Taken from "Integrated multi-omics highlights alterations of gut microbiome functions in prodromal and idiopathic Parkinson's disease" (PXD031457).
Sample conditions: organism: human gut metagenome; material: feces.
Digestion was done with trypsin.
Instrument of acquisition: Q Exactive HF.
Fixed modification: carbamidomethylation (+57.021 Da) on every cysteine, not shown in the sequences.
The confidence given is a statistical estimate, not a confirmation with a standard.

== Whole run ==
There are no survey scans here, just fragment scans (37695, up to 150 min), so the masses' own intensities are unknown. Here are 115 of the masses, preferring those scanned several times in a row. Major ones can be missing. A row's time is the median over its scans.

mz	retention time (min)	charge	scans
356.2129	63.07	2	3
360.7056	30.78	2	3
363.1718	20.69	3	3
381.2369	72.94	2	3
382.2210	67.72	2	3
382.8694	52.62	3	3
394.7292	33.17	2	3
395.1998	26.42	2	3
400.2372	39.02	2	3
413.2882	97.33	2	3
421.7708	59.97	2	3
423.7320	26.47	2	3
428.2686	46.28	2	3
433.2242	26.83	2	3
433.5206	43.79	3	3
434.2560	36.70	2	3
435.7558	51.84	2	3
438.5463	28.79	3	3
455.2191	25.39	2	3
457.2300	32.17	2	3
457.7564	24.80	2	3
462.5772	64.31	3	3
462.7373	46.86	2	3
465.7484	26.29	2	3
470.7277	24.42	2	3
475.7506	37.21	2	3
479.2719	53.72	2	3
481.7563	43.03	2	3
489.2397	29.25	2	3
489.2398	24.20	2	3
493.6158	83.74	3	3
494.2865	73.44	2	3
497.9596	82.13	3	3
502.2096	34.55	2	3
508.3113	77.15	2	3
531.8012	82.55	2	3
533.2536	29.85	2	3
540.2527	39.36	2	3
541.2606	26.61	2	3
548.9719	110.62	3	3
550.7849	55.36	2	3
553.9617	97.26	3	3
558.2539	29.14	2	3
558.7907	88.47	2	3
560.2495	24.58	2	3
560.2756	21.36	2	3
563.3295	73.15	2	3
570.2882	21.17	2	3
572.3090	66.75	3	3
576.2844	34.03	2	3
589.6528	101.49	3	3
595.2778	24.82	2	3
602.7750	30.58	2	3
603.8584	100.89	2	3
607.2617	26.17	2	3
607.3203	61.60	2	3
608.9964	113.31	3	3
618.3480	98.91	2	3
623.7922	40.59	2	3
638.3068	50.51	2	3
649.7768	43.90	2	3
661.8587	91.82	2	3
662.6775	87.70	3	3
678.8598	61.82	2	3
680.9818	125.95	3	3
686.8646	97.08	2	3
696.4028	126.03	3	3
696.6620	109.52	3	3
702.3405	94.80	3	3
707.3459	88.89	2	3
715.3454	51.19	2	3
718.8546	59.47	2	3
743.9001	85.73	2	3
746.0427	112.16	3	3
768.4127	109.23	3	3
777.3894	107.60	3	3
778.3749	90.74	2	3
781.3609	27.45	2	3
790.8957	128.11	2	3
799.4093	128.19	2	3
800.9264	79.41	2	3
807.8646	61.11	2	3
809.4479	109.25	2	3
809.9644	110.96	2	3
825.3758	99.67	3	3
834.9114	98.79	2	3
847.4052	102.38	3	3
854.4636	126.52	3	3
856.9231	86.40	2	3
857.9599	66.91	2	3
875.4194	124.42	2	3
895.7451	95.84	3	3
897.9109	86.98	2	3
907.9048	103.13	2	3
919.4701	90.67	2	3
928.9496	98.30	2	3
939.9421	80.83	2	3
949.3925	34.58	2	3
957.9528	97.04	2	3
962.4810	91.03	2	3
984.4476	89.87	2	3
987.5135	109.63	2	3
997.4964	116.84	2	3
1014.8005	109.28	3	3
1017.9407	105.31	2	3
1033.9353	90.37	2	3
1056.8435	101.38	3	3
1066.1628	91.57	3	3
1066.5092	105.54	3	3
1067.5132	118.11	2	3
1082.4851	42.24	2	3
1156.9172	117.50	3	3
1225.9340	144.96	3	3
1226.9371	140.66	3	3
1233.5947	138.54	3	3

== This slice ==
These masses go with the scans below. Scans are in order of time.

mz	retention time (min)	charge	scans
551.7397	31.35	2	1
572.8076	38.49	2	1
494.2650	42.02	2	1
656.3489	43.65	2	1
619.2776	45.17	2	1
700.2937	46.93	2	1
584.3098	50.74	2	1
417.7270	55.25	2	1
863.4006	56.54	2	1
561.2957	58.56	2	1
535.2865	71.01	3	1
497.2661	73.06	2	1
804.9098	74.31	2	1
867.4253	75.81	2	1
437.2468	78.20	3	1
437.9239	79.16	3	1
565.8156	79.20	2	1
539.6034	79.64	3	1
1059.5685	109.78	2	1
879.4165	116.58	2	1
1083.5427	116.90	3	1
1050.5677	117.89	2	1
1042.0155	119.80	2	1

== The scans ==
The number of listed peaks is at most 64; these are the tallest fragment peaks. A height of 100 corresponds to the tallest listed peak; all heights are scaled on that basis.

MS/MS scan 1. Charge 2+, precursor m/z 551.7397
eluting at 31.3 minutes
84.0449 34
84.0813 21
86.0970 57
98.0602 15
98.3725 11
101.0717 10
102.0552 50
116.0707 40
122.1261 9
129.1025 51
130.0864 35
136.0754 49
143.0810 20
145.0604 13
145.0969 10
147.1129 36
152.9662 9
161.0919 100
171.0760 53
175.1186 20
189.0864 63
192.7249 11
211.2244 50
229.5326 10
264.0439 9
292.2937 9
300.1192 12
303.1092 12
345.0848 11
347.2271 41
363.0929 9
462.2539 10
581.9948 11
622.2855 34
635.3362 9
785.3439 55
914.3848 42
Call: TSEYCDSLK
Assignment confidence: 99%
Competing matches: nothing close
Fragment assignments: 147.11 = y(1) | 347.23 = y(3) | 462.25 = y(4) | 622.29 = y(5) | 785.34 = y(6) | 914.38 = y(7) | 189.09 = b(2) | 129.10 = y(1)-H2O | 130.09 = y(1)-NH3 | 171.08 = b(2)-H2O | 300.12 = b(3)-H2O | 161.09 = a(2) | 345.08 = int(CDS-H2O) | 363.09 = int(CDS) | 84.04 = imm(E-H2O) | 84.08 = imm(K-NH3) | 86.10 = imm(L/I) | 102.06 = imm(E) | 136.08 = imm(Y)

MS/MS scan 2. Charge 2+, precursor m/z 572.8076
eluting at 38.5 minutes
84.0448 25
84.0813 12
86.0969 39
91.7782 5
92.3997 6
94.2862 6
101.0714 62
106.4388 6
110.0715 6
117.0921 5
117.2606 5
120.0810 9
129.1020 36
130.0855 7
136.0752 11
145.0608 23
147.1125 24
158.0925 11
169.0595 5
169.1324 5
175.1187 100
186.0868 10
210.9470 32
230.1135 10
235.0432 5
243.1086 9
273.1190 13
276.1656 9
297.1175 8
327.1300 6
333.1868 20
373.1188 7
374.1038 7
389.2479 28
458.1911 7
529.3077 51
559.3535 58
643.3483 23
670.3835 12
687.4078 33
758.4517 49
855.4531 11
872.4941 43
Call: SGQNAQGILTR
Assignment confidence: 99%
Competing matches: nothing close
Fragment assignments: 175.12 = y(1) | 276.17 = y(2) | 389.25 = y(3) | 559.35 = y(5) | 687.41 = y(6) | 758.45 = y(7) | 872.49 = y(8) | 145.06 = b(2) | 273.12 = b(3) | 458.19 = b(5) | 158.09 = y(1)-NH3 | 670.38 = y(6)-NH3 | 855.45 = y(8)-NH3 | 186.09 = int(GQ) | 243.11 = int(QN) | 84.04 = imm(Q-NH3) | 86.10 = imm(L/I) | 101.07 = imm(Q)

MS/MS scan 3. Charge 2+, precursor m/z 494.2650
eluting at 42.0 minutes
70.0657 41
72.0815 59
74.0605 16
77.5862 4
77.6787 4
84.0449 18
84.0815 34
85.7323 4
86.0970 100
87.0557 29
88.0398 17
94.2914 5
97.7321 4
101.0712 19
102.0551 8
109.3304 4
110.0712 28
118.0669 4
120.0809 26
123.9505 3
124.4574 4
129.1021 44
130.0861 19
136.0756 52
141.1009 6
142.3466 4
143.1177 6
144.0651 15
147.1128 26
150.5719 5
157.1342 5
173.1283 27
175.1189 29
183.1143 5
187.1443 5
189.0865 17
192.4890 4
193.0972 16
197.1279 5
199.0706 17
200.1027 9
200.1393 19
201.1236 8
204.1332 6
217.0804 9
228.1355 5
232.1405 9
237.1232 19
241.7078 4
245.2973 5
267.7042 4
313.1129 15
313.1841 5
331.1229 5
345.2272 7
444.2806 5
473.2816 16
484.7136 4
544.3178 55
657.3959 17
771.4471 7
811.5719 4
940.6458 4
Call: DTNIAQIGR
Assignment confidence: 99%
Competing matches: nothing close
Fragment assignments: 175.12 = y(1) | 232.14 = y(2) | 345.23 = y(3) | 473.28 = y(4) | 544.32 = y(5) | 657.40 = y(6) | 771.45 = y(7) | 217.08 = b(2) | 331.12 = b(3) | 199.07 = b(2)-H2O | 313.11 = b(3)-H2O | 88.04 = a(1) | 189.09 = a(2) | 313.18 = int(IAQ) | 74.06 = imm(T) | 84.04 = imm(Q-NH3) | 86.10 = imm(L/I) | 87.06 = imm(N) | 101.07 = imm(Q)

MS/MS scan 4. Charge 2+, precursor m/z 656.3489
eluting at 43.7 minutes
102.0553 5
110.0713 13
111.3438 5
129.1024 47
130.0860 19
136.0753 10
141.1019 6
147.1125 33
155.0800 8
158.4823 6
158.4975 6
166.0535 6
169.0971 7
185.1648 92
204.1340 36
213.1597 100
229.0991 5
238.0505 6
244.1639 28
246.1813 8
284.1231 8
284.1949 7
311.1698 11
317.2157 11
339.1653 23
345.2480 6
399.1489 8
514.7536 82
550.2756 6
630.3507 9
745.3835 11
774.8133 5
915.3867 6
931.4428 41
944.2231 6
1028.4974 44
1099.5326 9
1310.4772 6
Call: LVAPGEDNGNVVK
Assignment confidence: 99%
Competing matches: nothing close
Fragment assignments: 147.11 = y(1) | 246.18 = y(2) | 345.25 = y(3) | 630.35 = y(6) | 745.38 = y(7) | 931.44 = y(9) | 1028.50 = y(10) | 514.75 = y(10)++ | 1099.53 = y(11) | 550.28 = y(11)++ | 213.16 = b(2) | 284.19 = b(3) | 129.10 = y(1)-H2O | 130.09 = y(1)-NH3 | 185.16 = a(2) | 141.10 = int(AP-CO) | 155.08 = int(PG) | 169.10 = int(AP) | 284.12 = int(PGE) | 399.15 = int(PGED) | 102.06 = imm(E)

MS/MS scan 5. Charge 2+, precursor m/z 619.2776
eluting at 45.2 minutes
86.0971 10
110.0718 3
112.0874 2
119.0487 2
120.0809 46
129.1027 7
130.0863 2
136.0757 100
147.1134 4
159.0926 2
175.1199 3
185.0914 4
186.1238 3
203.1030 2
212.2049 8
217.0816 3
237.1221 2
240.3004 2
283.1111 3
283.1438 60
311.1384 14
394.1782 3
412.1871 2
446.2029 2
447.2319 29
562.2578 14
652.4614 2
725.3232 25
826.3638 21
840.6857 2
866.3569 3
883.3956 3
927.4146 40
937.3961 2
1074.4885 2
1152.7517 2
Call: YFTTYDTNGR
Assignment confidence: 99%
Competing matches: nothing close
Fragment assignments: 175.12 = y(1) | 447.23 = y(4) | 562.26 = y(5) | 725.32 = y(6) | 826.36 = y(7) | 927.41 = y(8) | 1074.49 = y(9) | 311.14 = b(2) | 412.19 = b(3) | 394.18 = b(3)-H2O | 283.14 = a(2) | 185.09 = int(TT-H2O) | 203.10 = int(TT) | 217.08 = int(DT) | 112.09 = imm(R-NH3) | 120.08 = imm(F) | 136.08 = imm(Y)

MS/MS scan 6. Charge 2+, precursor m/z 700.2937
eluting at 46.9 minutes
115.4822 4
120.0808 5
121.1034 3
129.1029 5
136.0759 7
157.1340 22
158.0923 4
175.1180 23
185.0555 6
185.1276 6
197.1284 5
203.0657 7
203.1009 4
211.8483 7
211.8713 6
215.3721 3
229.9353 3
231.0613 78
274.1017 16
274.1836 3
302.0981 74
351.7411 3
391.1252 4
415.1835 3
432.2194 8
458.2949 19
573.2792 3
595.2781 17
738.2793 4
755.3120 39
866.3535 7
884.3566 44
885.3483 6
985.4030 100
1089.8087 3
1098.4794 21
Call: DDALTECYEQR
Assignment confidence: 99%
Competing matches: nothing close
Fragment assignments: 175.12 = y(1) | 432.22 = y(3) | 595.28 = y(4) | 755.31 = y(5) | 884.36 = y(6) | 985.40 = y(7) | 1098.48 = y(8) | 231.06 = b(2) | 302.10 = b(3) | 415.18 = b(4) | 158.09 = y(1)-NH3 | 738.28 = y(5)-NH3 | 866.35 = y(6)-H2O | 203.07 = a(2) | 274.10 = a(3) | 157.13 = int(AL-CO) | 185.13 = int(AL) | 391.13 = int(TEC) | 136.08 = imm(Y)

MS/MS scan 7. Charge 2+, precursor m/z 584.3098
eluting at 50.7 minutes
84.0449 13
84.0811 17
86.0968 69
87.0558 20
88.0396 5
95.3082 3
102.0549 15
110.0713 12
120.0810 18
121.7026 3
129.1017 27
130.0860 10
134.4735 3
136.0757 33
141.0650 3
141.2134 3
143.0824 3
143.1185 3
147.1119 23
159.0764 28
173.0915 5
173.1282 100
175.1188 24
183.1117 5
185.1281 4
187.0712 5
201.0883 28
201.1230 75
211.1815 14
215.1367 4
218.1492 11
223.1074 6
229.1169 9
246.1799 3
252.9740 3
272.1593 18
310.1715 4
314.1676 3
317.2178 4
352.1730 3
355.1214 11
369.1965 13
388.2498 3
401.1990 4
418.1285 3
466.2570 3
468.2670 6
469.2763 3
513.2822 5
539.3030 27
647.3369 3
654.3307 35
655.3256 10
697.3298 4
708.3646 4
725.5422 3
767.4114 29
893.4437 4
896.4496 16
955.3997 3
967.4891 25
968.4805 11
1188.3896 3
Call: SLAEIDAVGHR
Assignment confidence: 99%
Competing matches: nothing close
Fragment assignments: 175.12 = y(1) | 369.20 = y(3) | 468.27 = y(4) | 539.30 = y(5) | 654.33 = y(6) | 767.41 = y(7) | 896.45 = y(8) | 967.49 = y(9) | 201.12 = b(2) | 272.16 = b(3) | 401.20 = b(4) | 352.17 = y(3)-NH3 | 183.11 = b(2)-H2O | 173.13 = a(2) | 159.08 = int(DA-CO) | 185.13 = int(LA) | 187.07 = int(DA) | 229.12 = int(ID) | 314.17 = int(LAE) | 84.04 = imm(E-H2O) | 86.10 = imm(L/I) | 88.04 = imm(D) | 102.05 = imm(E) | 110.07 = imm(H)

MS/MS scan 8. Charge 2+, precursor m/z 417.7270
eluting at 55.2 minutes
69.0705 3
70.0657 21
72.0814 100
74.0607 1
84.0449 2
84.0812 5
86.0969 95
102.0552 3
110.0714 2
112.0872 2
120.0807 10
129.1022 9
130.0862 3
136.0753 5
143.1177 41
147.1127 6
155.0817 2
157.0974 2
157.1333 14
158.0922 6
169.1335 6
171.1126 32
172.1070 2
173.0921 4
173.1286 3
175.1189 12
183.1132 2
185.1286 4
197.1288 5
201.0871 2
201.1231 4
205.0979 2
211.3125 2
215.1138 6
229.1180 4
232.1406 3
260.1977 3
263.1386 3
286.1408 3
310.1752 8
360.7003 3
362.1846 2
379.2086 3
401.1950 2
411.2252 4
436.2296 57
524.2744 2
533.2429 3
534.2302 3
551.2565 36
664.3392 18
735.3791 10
Call: VALDFGGR
Assignment confidence: 95%
Competing matches: nothing close
Fragment assignments: 175.12 = y(1) | 232.14 = y(2) | 436.23 = y(4) | 551.26 = y(5) | 664.34 = y(6) | 735.38 = y(7) | 171.11 = b(2) | 158.09 = y(1)-NH3 | 215.11 = y(2)-NH3 | 533.24 = y(5)-H2O | 534.23 = y(5)-NH3 | 143.12 = a(2) | 157.13 = int(AL-CO) | 185.13 = int(AL) | 201.12 = int(LD-CO) | 205.10 = int(FG) | 229.12 = int(LD) | 72.08 = imm(V) | 86.10 = imm(L/I) | 112.09 = imm(R-NH3) | 120.08 = imm(F)

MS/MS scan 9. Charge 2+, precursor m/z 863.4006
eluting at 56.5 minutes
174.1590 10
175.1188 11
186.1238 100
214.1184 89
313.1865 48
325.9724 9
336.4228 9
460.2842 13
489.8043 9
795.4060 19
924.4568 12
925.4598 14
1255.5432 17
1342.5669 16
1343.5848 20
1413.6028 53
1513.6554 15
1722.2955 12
Call: NVVASSDEEGYDVVSR
Assignment confidence: 99%
Competing matches: nothing close
Fragment assignments: 175.12 = y(1) | 460.28 = y(4) | 795.41 = y(7) | 924.46 = y(8) | 1255.54 = y(11) | 1342.57 = y(12) | 1413.60 = y(13) | 214.12 = b(2) | 313.19 = b(3) | 186.12 = a(2)

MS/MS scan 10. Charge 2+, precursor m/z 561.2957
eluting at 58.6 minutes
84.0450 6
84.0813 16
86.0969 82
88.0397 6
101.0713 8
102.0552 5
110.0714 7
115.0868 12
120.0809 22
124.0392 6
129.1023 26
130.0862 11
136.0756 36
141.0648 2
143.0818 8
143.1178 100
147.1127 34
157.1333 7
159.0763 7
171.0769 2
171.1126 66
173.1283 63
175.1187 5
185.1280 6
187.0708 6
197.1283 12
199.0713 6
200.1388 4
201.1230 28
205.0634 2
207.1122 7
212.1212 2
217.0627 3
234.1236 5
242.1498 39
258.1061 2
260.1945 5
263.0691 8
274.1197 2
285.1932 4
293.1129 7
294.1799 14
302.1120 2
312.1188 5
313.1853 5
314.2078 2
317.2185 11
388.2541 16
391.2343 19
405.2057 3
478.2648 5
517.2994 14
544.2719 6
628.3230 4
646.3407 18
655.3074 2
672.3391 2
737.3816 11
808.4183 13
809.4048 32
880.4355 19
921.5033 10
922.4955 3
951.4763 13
Call: GLAAYEEAGIK
Assignment confidence: 99%
Competing matches: nothing close
Fragment assignments: 147.11 = y(1) | 260.19 = y(2) | 317.22 = y(3) | 388.25 = y(4) | 517.30 = y(5) | 646.34 = y(6) | 809.40 = y(7) | 405.21 = y(7)++ | 880.44 = y(8) | 951.48 = y(9) | 171.11 = b(2) | 242.15 = b(3) | 313.19 = b(4) | 129.10 = y(1)-H2O | 130.09 = y(1)-NH3 | 628.32 = y(6)-H2O | 143.12 = a(2) | 285.19 = a(4) | 115.09 = int(AA-CO) | 143.08 = int(AA) | 157.13 = int(LA-CO) | 185.13 = int(LA) | 258.11 = int(EAG) | 293.11 = int(YE) | 84.05 = imm(E-H2O) | 84.08 = imm(K-NH3) | 86.10 = imm(L/I) | 102.06 = imm(E) | 136.08 = imm(Y)

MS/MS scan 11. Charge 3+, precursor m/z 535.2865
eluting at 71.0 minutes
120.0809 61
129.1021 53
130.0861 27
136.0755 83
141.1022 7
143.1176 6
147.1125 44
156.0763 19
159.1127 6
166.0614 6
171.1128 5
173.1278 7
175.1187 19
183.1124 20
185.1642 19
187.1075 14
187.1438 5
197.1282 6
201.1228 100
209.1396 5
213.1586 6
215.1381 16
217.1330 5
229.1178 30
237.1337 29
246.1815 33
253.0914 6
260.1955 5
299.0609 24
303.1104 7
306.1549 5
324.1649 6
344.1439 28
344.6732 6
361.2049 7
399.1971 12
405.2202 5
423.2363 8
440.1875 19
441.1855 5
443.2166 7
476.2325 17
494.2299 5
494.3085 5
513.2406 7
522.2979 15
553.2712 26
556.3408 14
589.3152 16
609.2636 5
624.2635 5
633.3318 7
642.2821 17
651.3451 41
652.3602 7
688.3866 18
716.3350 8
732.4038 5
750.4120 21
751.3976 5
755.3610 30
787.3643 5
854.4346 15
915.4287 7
Call: VHSVVEVVLENHDK
Assignment confidence: 99%
Competing matches: nothing close
Fragment assignments: 147.11 = y(1) | 399.20 = y(3) | 513.24 = y(4) | 642.28 = y(5) | 755.36 = y(6) | 854.43 = y(7) | 237.13 = b(2) | 324.16 = b(3) | 423.24 = b(4) | 522.30 = b(5) | 651.35 = b(6) | 750.41 = b(7) | 129.10 = y(1)-H2O | 130.09 = y(1)-NH3 | 306.15 = b(3)-H2O | 405.22 = b(4)-H2O | 633.33 = b(6)-H2O | 732.40 = b(7)-H2O | 209.14 = a(2) | 494.31 = a(5)

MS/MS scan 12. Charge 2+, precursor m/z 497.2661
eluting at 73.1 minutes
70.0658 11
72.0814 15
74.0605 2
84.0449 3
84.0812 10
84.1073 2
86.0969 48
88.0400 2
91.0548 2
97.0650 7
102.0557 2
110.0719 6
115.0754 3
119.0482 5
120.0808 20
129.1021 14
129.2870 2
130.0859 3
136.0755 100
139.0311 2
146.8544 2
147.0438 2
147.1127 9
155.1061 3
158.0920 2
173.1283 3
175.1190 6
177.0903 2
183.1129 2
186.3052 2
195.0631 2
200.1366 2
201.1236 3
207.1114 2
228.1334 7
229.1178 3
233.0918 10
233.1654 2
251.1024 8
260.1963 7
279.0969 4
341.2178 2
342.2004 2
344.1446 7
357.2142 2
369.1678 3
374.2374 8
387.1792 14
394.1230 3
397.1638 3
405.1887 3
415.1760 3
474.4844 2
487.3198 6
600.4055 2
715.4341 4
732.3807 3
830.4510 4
Call: YDDLLNLK
Assignment confidence: 99%
Competing matches: nothing close
Fragment assignments: 147.11 = y(1) | 260.20 = y(2) | 374.24 = y(3) | 487.32 = y(4) | 600.41 = y(5) | 715.43 = y(6) | 830.45 = y(7) | 279.10 = b(2) | 394.12 = b(3) | 129.10 = y(1)-H2O | 130.09 = y(1)-NH3 | 357.21 = y(3)-NH3 | 251.10 = a(2) | 200.14 = int(LN-CO) | 201.12 = int(DL-CO) | 228.13 = int(LN) | 229.12 = int(DL) | 341.22 = int(LLN) | 342.20 = int(DLL) | 344.14 = int(DDL) | 84.08 = imm(K-NH3) | 86.10 = imm(L/I) | 88.04 = imm(D) | 136.08 = imm(Y)

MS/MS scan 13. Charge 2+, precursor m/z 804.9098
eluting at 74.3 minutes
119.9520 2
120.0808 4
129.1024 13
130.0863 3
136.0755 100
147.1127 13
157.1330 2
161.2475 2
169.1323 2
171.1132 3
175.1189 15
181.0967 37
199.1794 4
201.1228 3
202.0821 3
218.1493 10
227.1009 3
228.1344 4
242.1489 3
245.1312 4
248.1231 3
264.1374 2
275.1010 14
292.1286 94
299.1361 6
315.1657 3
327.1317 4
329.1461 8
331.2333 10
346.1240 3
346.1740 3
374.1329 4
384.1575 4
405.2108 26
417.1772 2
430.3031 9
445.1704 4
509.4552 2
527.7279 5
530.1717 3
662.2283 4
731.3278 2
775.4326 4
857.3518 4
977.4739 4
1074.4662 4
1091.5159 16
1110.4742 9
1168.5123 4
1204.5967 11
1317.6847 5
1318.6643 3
Call: YQLINSDSEEVLAK
Assignment confidence: 99%
Competing matches: nothing close
Fragment assignments: 147.11 = y(1) | 218.15 = y(2) | 331.23 = y(3) | 430.30 = y(4) | 977.47 = y(9) | 1091.52 = y(10) | 1204.60 = y(11) | 1317.68 = y(12) | 292.13 = b(2) | 405.21 = b(3) | 129.10 = y(1)-H2O | 130.09 = y(1)-NH3 | 201.12 = y(2)-NH3 | 275.10 = b(2)-NH3 | 264.14 = a(2) | 202.08 = int(NS) | 228.13 = int(IN) | 242.15 = int(QL) | 315.17 = int(INS) | 346.12 = int(SEE) | 136.08 = imm(Y)

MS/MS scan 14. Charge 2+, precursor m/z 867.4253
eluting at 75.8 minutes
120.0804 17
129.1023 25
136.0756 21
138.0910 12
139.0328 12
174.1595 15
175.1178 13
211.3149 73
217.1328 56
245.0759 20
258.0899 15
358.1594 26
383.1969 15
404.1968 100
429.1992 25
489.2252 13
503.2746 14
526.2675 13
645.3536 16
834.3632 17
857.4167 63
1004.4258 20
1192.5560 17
Call: EDLAIAYTPGVAEPCK
Assignment confidence: 90%
Competing matches: nothing close
Fragment assignments: 404.20 = y(3) | 857.42 = y(8) | 1192.56 = y(11) | 245.08 = b(2) | 358.16 = b(3) | 429.20 = b(4) | 129.10 = y(1)-H2O | 258.09 = int(PC) | 136.08 = imm(Y)

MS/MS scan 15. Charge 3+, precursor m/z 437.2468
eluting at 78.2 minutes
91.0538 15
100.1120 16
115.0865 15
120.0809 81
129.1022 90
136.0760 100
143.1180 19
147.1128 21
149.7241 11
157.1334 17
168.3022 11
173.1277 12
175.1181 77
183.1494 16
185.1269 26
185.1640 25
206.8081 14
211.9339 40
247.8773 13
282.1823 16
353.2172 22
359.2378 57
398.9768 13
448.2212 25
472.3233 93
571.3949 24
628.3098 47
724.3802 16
Call: KFGDYQVLAIR
Assignment confidence: 45%
Competing matches: KFGDYQVIAIR 45%
The I/L forms fit the peaks equally well.
Fragment assignments (best match): 175.12 = y(1) | 359.24 = y(3) | 472.32 = y(4) | 571.39 = y(5) | 448.22 = b(4) | 157.13 = int(LA-CO) | 185.13 = int(LA) | 120.08 = imm(F) | 136.08 = imm(Y)

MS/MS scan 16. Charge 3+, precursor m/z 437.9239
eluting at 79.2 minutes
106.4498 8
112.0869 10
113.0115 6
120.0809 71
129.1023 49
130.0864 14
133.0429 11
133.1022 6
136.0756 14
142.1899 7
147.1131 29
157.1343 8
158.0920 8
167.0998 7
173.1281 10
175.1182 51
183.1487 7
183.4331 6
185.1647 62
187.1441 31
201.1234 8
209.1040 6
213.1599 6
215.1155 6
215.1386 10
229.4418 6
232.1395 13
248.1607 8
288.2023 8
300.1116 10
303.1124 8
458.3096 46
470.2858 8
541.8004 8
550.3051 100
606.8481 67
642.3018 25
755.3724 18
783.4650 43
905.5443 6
Call: VLCRPIDLLGR
Assignment confidence: 99%
Competing matches: nothing close
Fragment assignments: 175.12 = y(1) | 232.14 = y(2) | 458.31 = y(4) | 783.47 = y(7) | 470.29 = y(8)++ | 550.31 = y(9)++ | 606.85 = y(10)++ | 213.16 = b(2) | 158.09 = y(1)-NH3 | 215.12 = y(2)-NH3 | 541.80 = y(9)-NH3++ | 185.16 = a(2) | 112.09 = imm(R-NH3) | 133.04 = imm(C(cam))

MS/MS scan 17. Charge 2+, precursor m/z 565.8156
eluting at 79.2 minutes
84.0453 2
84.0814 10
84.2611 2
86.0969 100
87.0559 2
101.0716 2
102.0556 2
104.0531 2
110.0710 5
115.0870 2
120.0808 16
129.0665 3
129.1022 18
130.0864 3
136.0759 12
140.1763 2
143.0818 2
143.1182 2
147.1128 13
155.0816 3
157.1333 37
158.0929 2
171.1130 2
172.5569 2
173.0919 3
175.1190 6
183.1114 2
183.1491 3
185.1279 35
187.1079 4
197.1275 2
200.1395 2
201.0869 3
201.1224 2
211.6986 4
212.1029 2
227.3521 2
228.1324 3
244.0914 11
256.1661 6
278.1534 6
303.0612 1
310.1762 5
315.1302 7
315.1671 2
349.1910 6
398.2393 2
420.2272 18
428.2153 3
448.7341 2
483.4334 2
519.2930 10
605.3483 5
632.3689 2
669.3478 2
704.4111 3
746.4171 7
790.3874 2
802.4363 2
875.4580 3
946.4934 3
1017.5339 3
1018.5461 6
Call: LAAENLVAAMK
Assignment confidence: 99%
Competing matches: nothing close
Fragment assignments: 147.11 = y(1) | 278.15 = y(2) | 349.19 = y(3) | 420.23 = y(4) | 519.29 = y(5) | 632.37 = y(6) | 746.42 = y(7) | 875.46 = y(8) | 946.49 = y(9) | 1017.53 = y(10) | 185.13 = b(2) | 256.17 = b(3) | 129.10 = y(1)-H2O | 130.09 = y(1)-NH3 | 157.13 = a(2) | 115.09 = int(AA-CO) | 143.08 = int(AA) | 143.12 = int(VA-CO) | 171.11 = int(VA) | 173.09 = int(AE-CO) | 200.14 = int(NL-CO) | 201.09 = int(AE) | 228.13 = int(NL) | 244.09 = int(EN) | 315.13 = int(AEN) | 398.24 = int(NLVA) | 428.22 = int(AENL) | 84.05 = imm(E-H2O) | 84.08 = imm(K-NH3) | 86.10 = imm(L/I) | 87.06 = imm(N) | 102.06 = imm(E) | 104.05 = imm(M)

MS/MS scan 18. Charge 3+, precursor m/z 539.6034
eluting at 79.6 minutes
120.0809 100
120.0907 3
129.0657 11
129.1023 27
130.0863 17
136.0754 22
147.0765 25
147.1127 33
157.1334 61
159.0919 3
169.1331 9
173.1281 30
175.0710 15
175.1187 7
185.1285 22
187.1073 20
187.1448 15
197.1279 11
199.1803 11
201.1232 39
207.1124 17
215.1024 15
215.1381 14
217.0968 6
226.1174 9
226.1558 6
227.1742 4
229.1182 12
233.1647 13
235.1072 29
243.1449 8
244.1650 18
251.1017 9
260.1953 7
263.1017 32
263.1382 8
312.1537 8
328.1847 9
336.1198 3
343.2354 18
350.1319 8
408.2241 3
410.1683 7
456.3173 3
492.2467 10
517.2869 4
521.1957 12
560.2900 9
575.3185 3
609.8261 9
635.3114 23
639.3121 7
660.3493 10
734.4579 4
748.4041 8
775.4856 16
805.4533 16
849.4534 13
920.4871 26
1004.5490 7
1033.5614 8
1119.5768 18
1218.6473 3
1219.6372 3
Call: SSFDFIDGYNKPVK
Assignment confidence: 90%
Competing matches: nothing close
Fragment assignments: 147.11 = y(1) | 343.24 = y(3) | 805.45 = y(7) | 920.49 = y(8) | 1033.56 = y(9) | 517.29 = y(9)++ | 175.07 = b(2) | 129.10 = y(1)-H2O | 130.09 = y(1)-NH3 | 147.08 = a(2) | 336.12 = int(DGY) | 350.13 = int(SFD) | 410.17 = int(FDF) | 120.08 = imm(F) | 136.08 = imm(Y)

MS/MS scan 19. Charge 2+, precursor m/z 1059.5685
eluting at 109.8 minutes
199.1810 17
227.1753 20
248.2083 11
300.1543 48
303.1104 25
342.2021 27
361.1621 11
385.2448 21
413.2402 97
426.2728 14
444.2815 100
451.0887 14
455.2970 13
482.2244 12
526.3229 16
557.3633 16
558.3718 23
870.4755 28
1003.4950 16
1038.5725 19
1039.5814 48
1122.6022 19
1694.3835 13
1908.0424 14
Call: LLDAIIEYM(+15.99)PAPTDIPSIK picked at isotope +2
Assignment confidence: 90%
Competing matches: nothing close
Fragment assignments: 444.28 = y(4) | 557.36 = y(5) | 1038.57 = y(10) | 227.18 = b(2) | 342.20 = b(3) | 413.24 = b(4) | 526.32 = b(5) | 426.27 = y(4)-H2O | 199.18 = a(2) | 385.24 = a(4) | 300.15 = int(LDA) | 482.22 = int(PAPTD) | 558.37 = y(5) 13C | 1039.58 = y(10) 13C

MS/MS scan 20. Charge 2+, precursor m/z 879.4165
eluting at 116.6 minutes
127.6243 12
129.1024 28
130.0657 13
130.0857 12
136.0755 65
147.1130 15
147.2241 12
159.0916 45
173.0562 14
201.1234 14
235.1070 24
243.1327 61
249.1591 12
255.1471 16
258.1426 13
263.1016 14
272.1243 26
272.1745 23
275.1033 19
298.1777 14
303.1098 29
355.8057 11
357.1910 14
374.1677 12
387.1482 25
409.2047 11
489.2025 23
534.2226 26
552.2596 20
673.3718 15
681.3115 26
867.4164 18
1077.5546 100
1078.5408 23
Call: DGVDFFPLSVEFEEK
Assignment confidence: 99%
Competing matches: nothing close
Fragment assignments: 147.11 = y(1) | 552.26 = y(4) | 681.31 = y(5) | 867.42 = y(7) | 1077.55 = y(9) | 173.06 = b(2) | 272.12 = b(3) | 387.15 = b(4) | 534.22 = b(5) | 129.10 = y(1)-H2O | 130.09 = y(1)-NH3 | 258.14 = y(2)-H2O | 298.18 = int(PLS)

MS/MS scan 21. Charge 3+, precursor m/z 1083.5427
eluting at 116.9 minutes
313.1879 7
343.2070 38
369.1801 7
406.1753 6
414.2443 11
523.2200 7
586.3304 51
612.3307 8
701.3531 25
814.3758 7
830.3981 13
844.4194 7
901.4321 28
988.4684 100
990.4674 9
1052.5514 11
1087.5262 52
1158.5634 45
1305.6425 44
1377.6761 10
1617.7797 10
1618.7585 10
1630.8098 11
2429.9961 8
Call: AIQGTEFEGLKDVLEGPSAFAVSAEDATAPAR picked at isotope +1
Assignment confidence: 90%
Competing matches: nothing close
Fragment assignments: 343.21 = y(3) | 414.24 = y(4) | 586.33 = y(6) | 701.35 = y(7) | 830.40 = y(8) | 901.43 = y(9) | 988.47 = y(10) | 1087.53 = y(11) | 1158.56 = y(12) | 1305.64 = y(13) | 1617.78 = y(17) | 313.19 = b(3) | 1630.81 = b(15) | 844.42 = b(16)++

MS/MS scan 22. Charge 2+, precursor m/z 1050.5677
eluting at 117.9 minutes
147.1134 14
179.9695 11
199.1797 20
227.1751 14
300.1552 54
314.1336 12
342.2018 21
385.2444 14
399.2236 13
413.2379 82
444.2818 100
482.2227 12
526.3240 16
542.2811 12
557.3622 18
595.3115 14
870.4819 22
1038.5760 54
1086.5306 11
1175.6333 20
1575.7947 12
Call: LLDAIIEYMPAPTDIPSIK
Assignment confidence: 99%
Competing matches: nothing close
Fragment assignments: 147.11 = y(1) | 444.28 = y(4) | 557.36 = y(5) | 870.48 = y(8) | 1038.58 = y(10) | 227.18 = b(2) | 342.20 = b(3) | 413.24 = b(4) | 526.32 = b(5) | 199.18 = a(2) | 385.24 = a(4) | 300.16 = int(LDA) | 314.13 = int(PTD) | 482.22 = int(PAPTD) | 595.31 = int(PAPTDI)

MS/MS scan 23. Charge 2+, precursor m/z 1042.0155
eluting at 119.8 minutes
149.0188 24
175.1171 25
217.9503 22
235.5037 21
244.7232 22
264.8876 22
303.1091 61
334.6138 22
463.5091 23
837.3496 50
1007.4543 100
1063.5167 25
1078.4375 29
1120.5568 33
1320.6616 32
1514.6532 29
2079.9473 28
Call: YGDEIALSLLGLPCEEFR picked at isotope +1
Assignment confidence: 90%
Competing matches: nothing close
Fragment assignments: 175.12 = y(1) | 837.35 = y(6) | 1007.45 = y(8) | 1120.56 = y(9) | 1320.66 = y(11)

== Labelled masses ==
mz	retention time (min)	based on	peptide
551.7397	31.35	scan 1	TSEYCDSLK
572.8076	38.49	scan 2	SGQNAQGILTR
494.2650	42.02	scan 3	DTNIAQIGR
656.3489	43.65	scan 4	LVAPGEDNGNVVK
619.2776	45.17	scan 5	YFTTYDTNGR
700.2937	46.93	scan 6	DDALTECYEQR
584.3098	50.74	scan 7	SLAEIDAVGHR
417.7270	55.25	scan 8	VALDFGGR
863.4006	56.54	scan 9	NVVASSDEEGYDVVSR
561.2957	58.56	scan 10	GLAAYEEAGIK
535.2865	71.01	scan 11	VHSVVEVVLENHDK
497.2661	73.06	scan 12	YDDLLNLK
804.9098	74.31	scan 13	YQLINSDSEEVLAK
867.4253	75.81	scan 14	EDLAIAYTPGVAEPCK
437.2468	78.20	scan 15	KFGDYQVLAIR (I or L uncertain)
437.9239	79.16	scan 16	VLCRPIDLLGR
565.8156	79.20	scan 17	LAAENLVAAMK
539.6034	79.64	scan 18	SSFDFIDGYNKPVK
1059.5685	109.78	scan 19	LLDAIIEYM(+15.99)PAPTDIPSIK picked at isotope +2
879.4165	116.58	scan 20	DGVDFFPLSVEFEEK
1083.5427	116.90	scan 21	AIQGTEFEGLKDVLEGPSAFAVSAEDATAPAR picked at isotope +1
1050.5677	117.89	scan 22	LLDAIIEYMPAPTDIPSIK
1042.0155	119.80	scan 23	YGDEIALSLLGLPCEEFR picked at isotope +1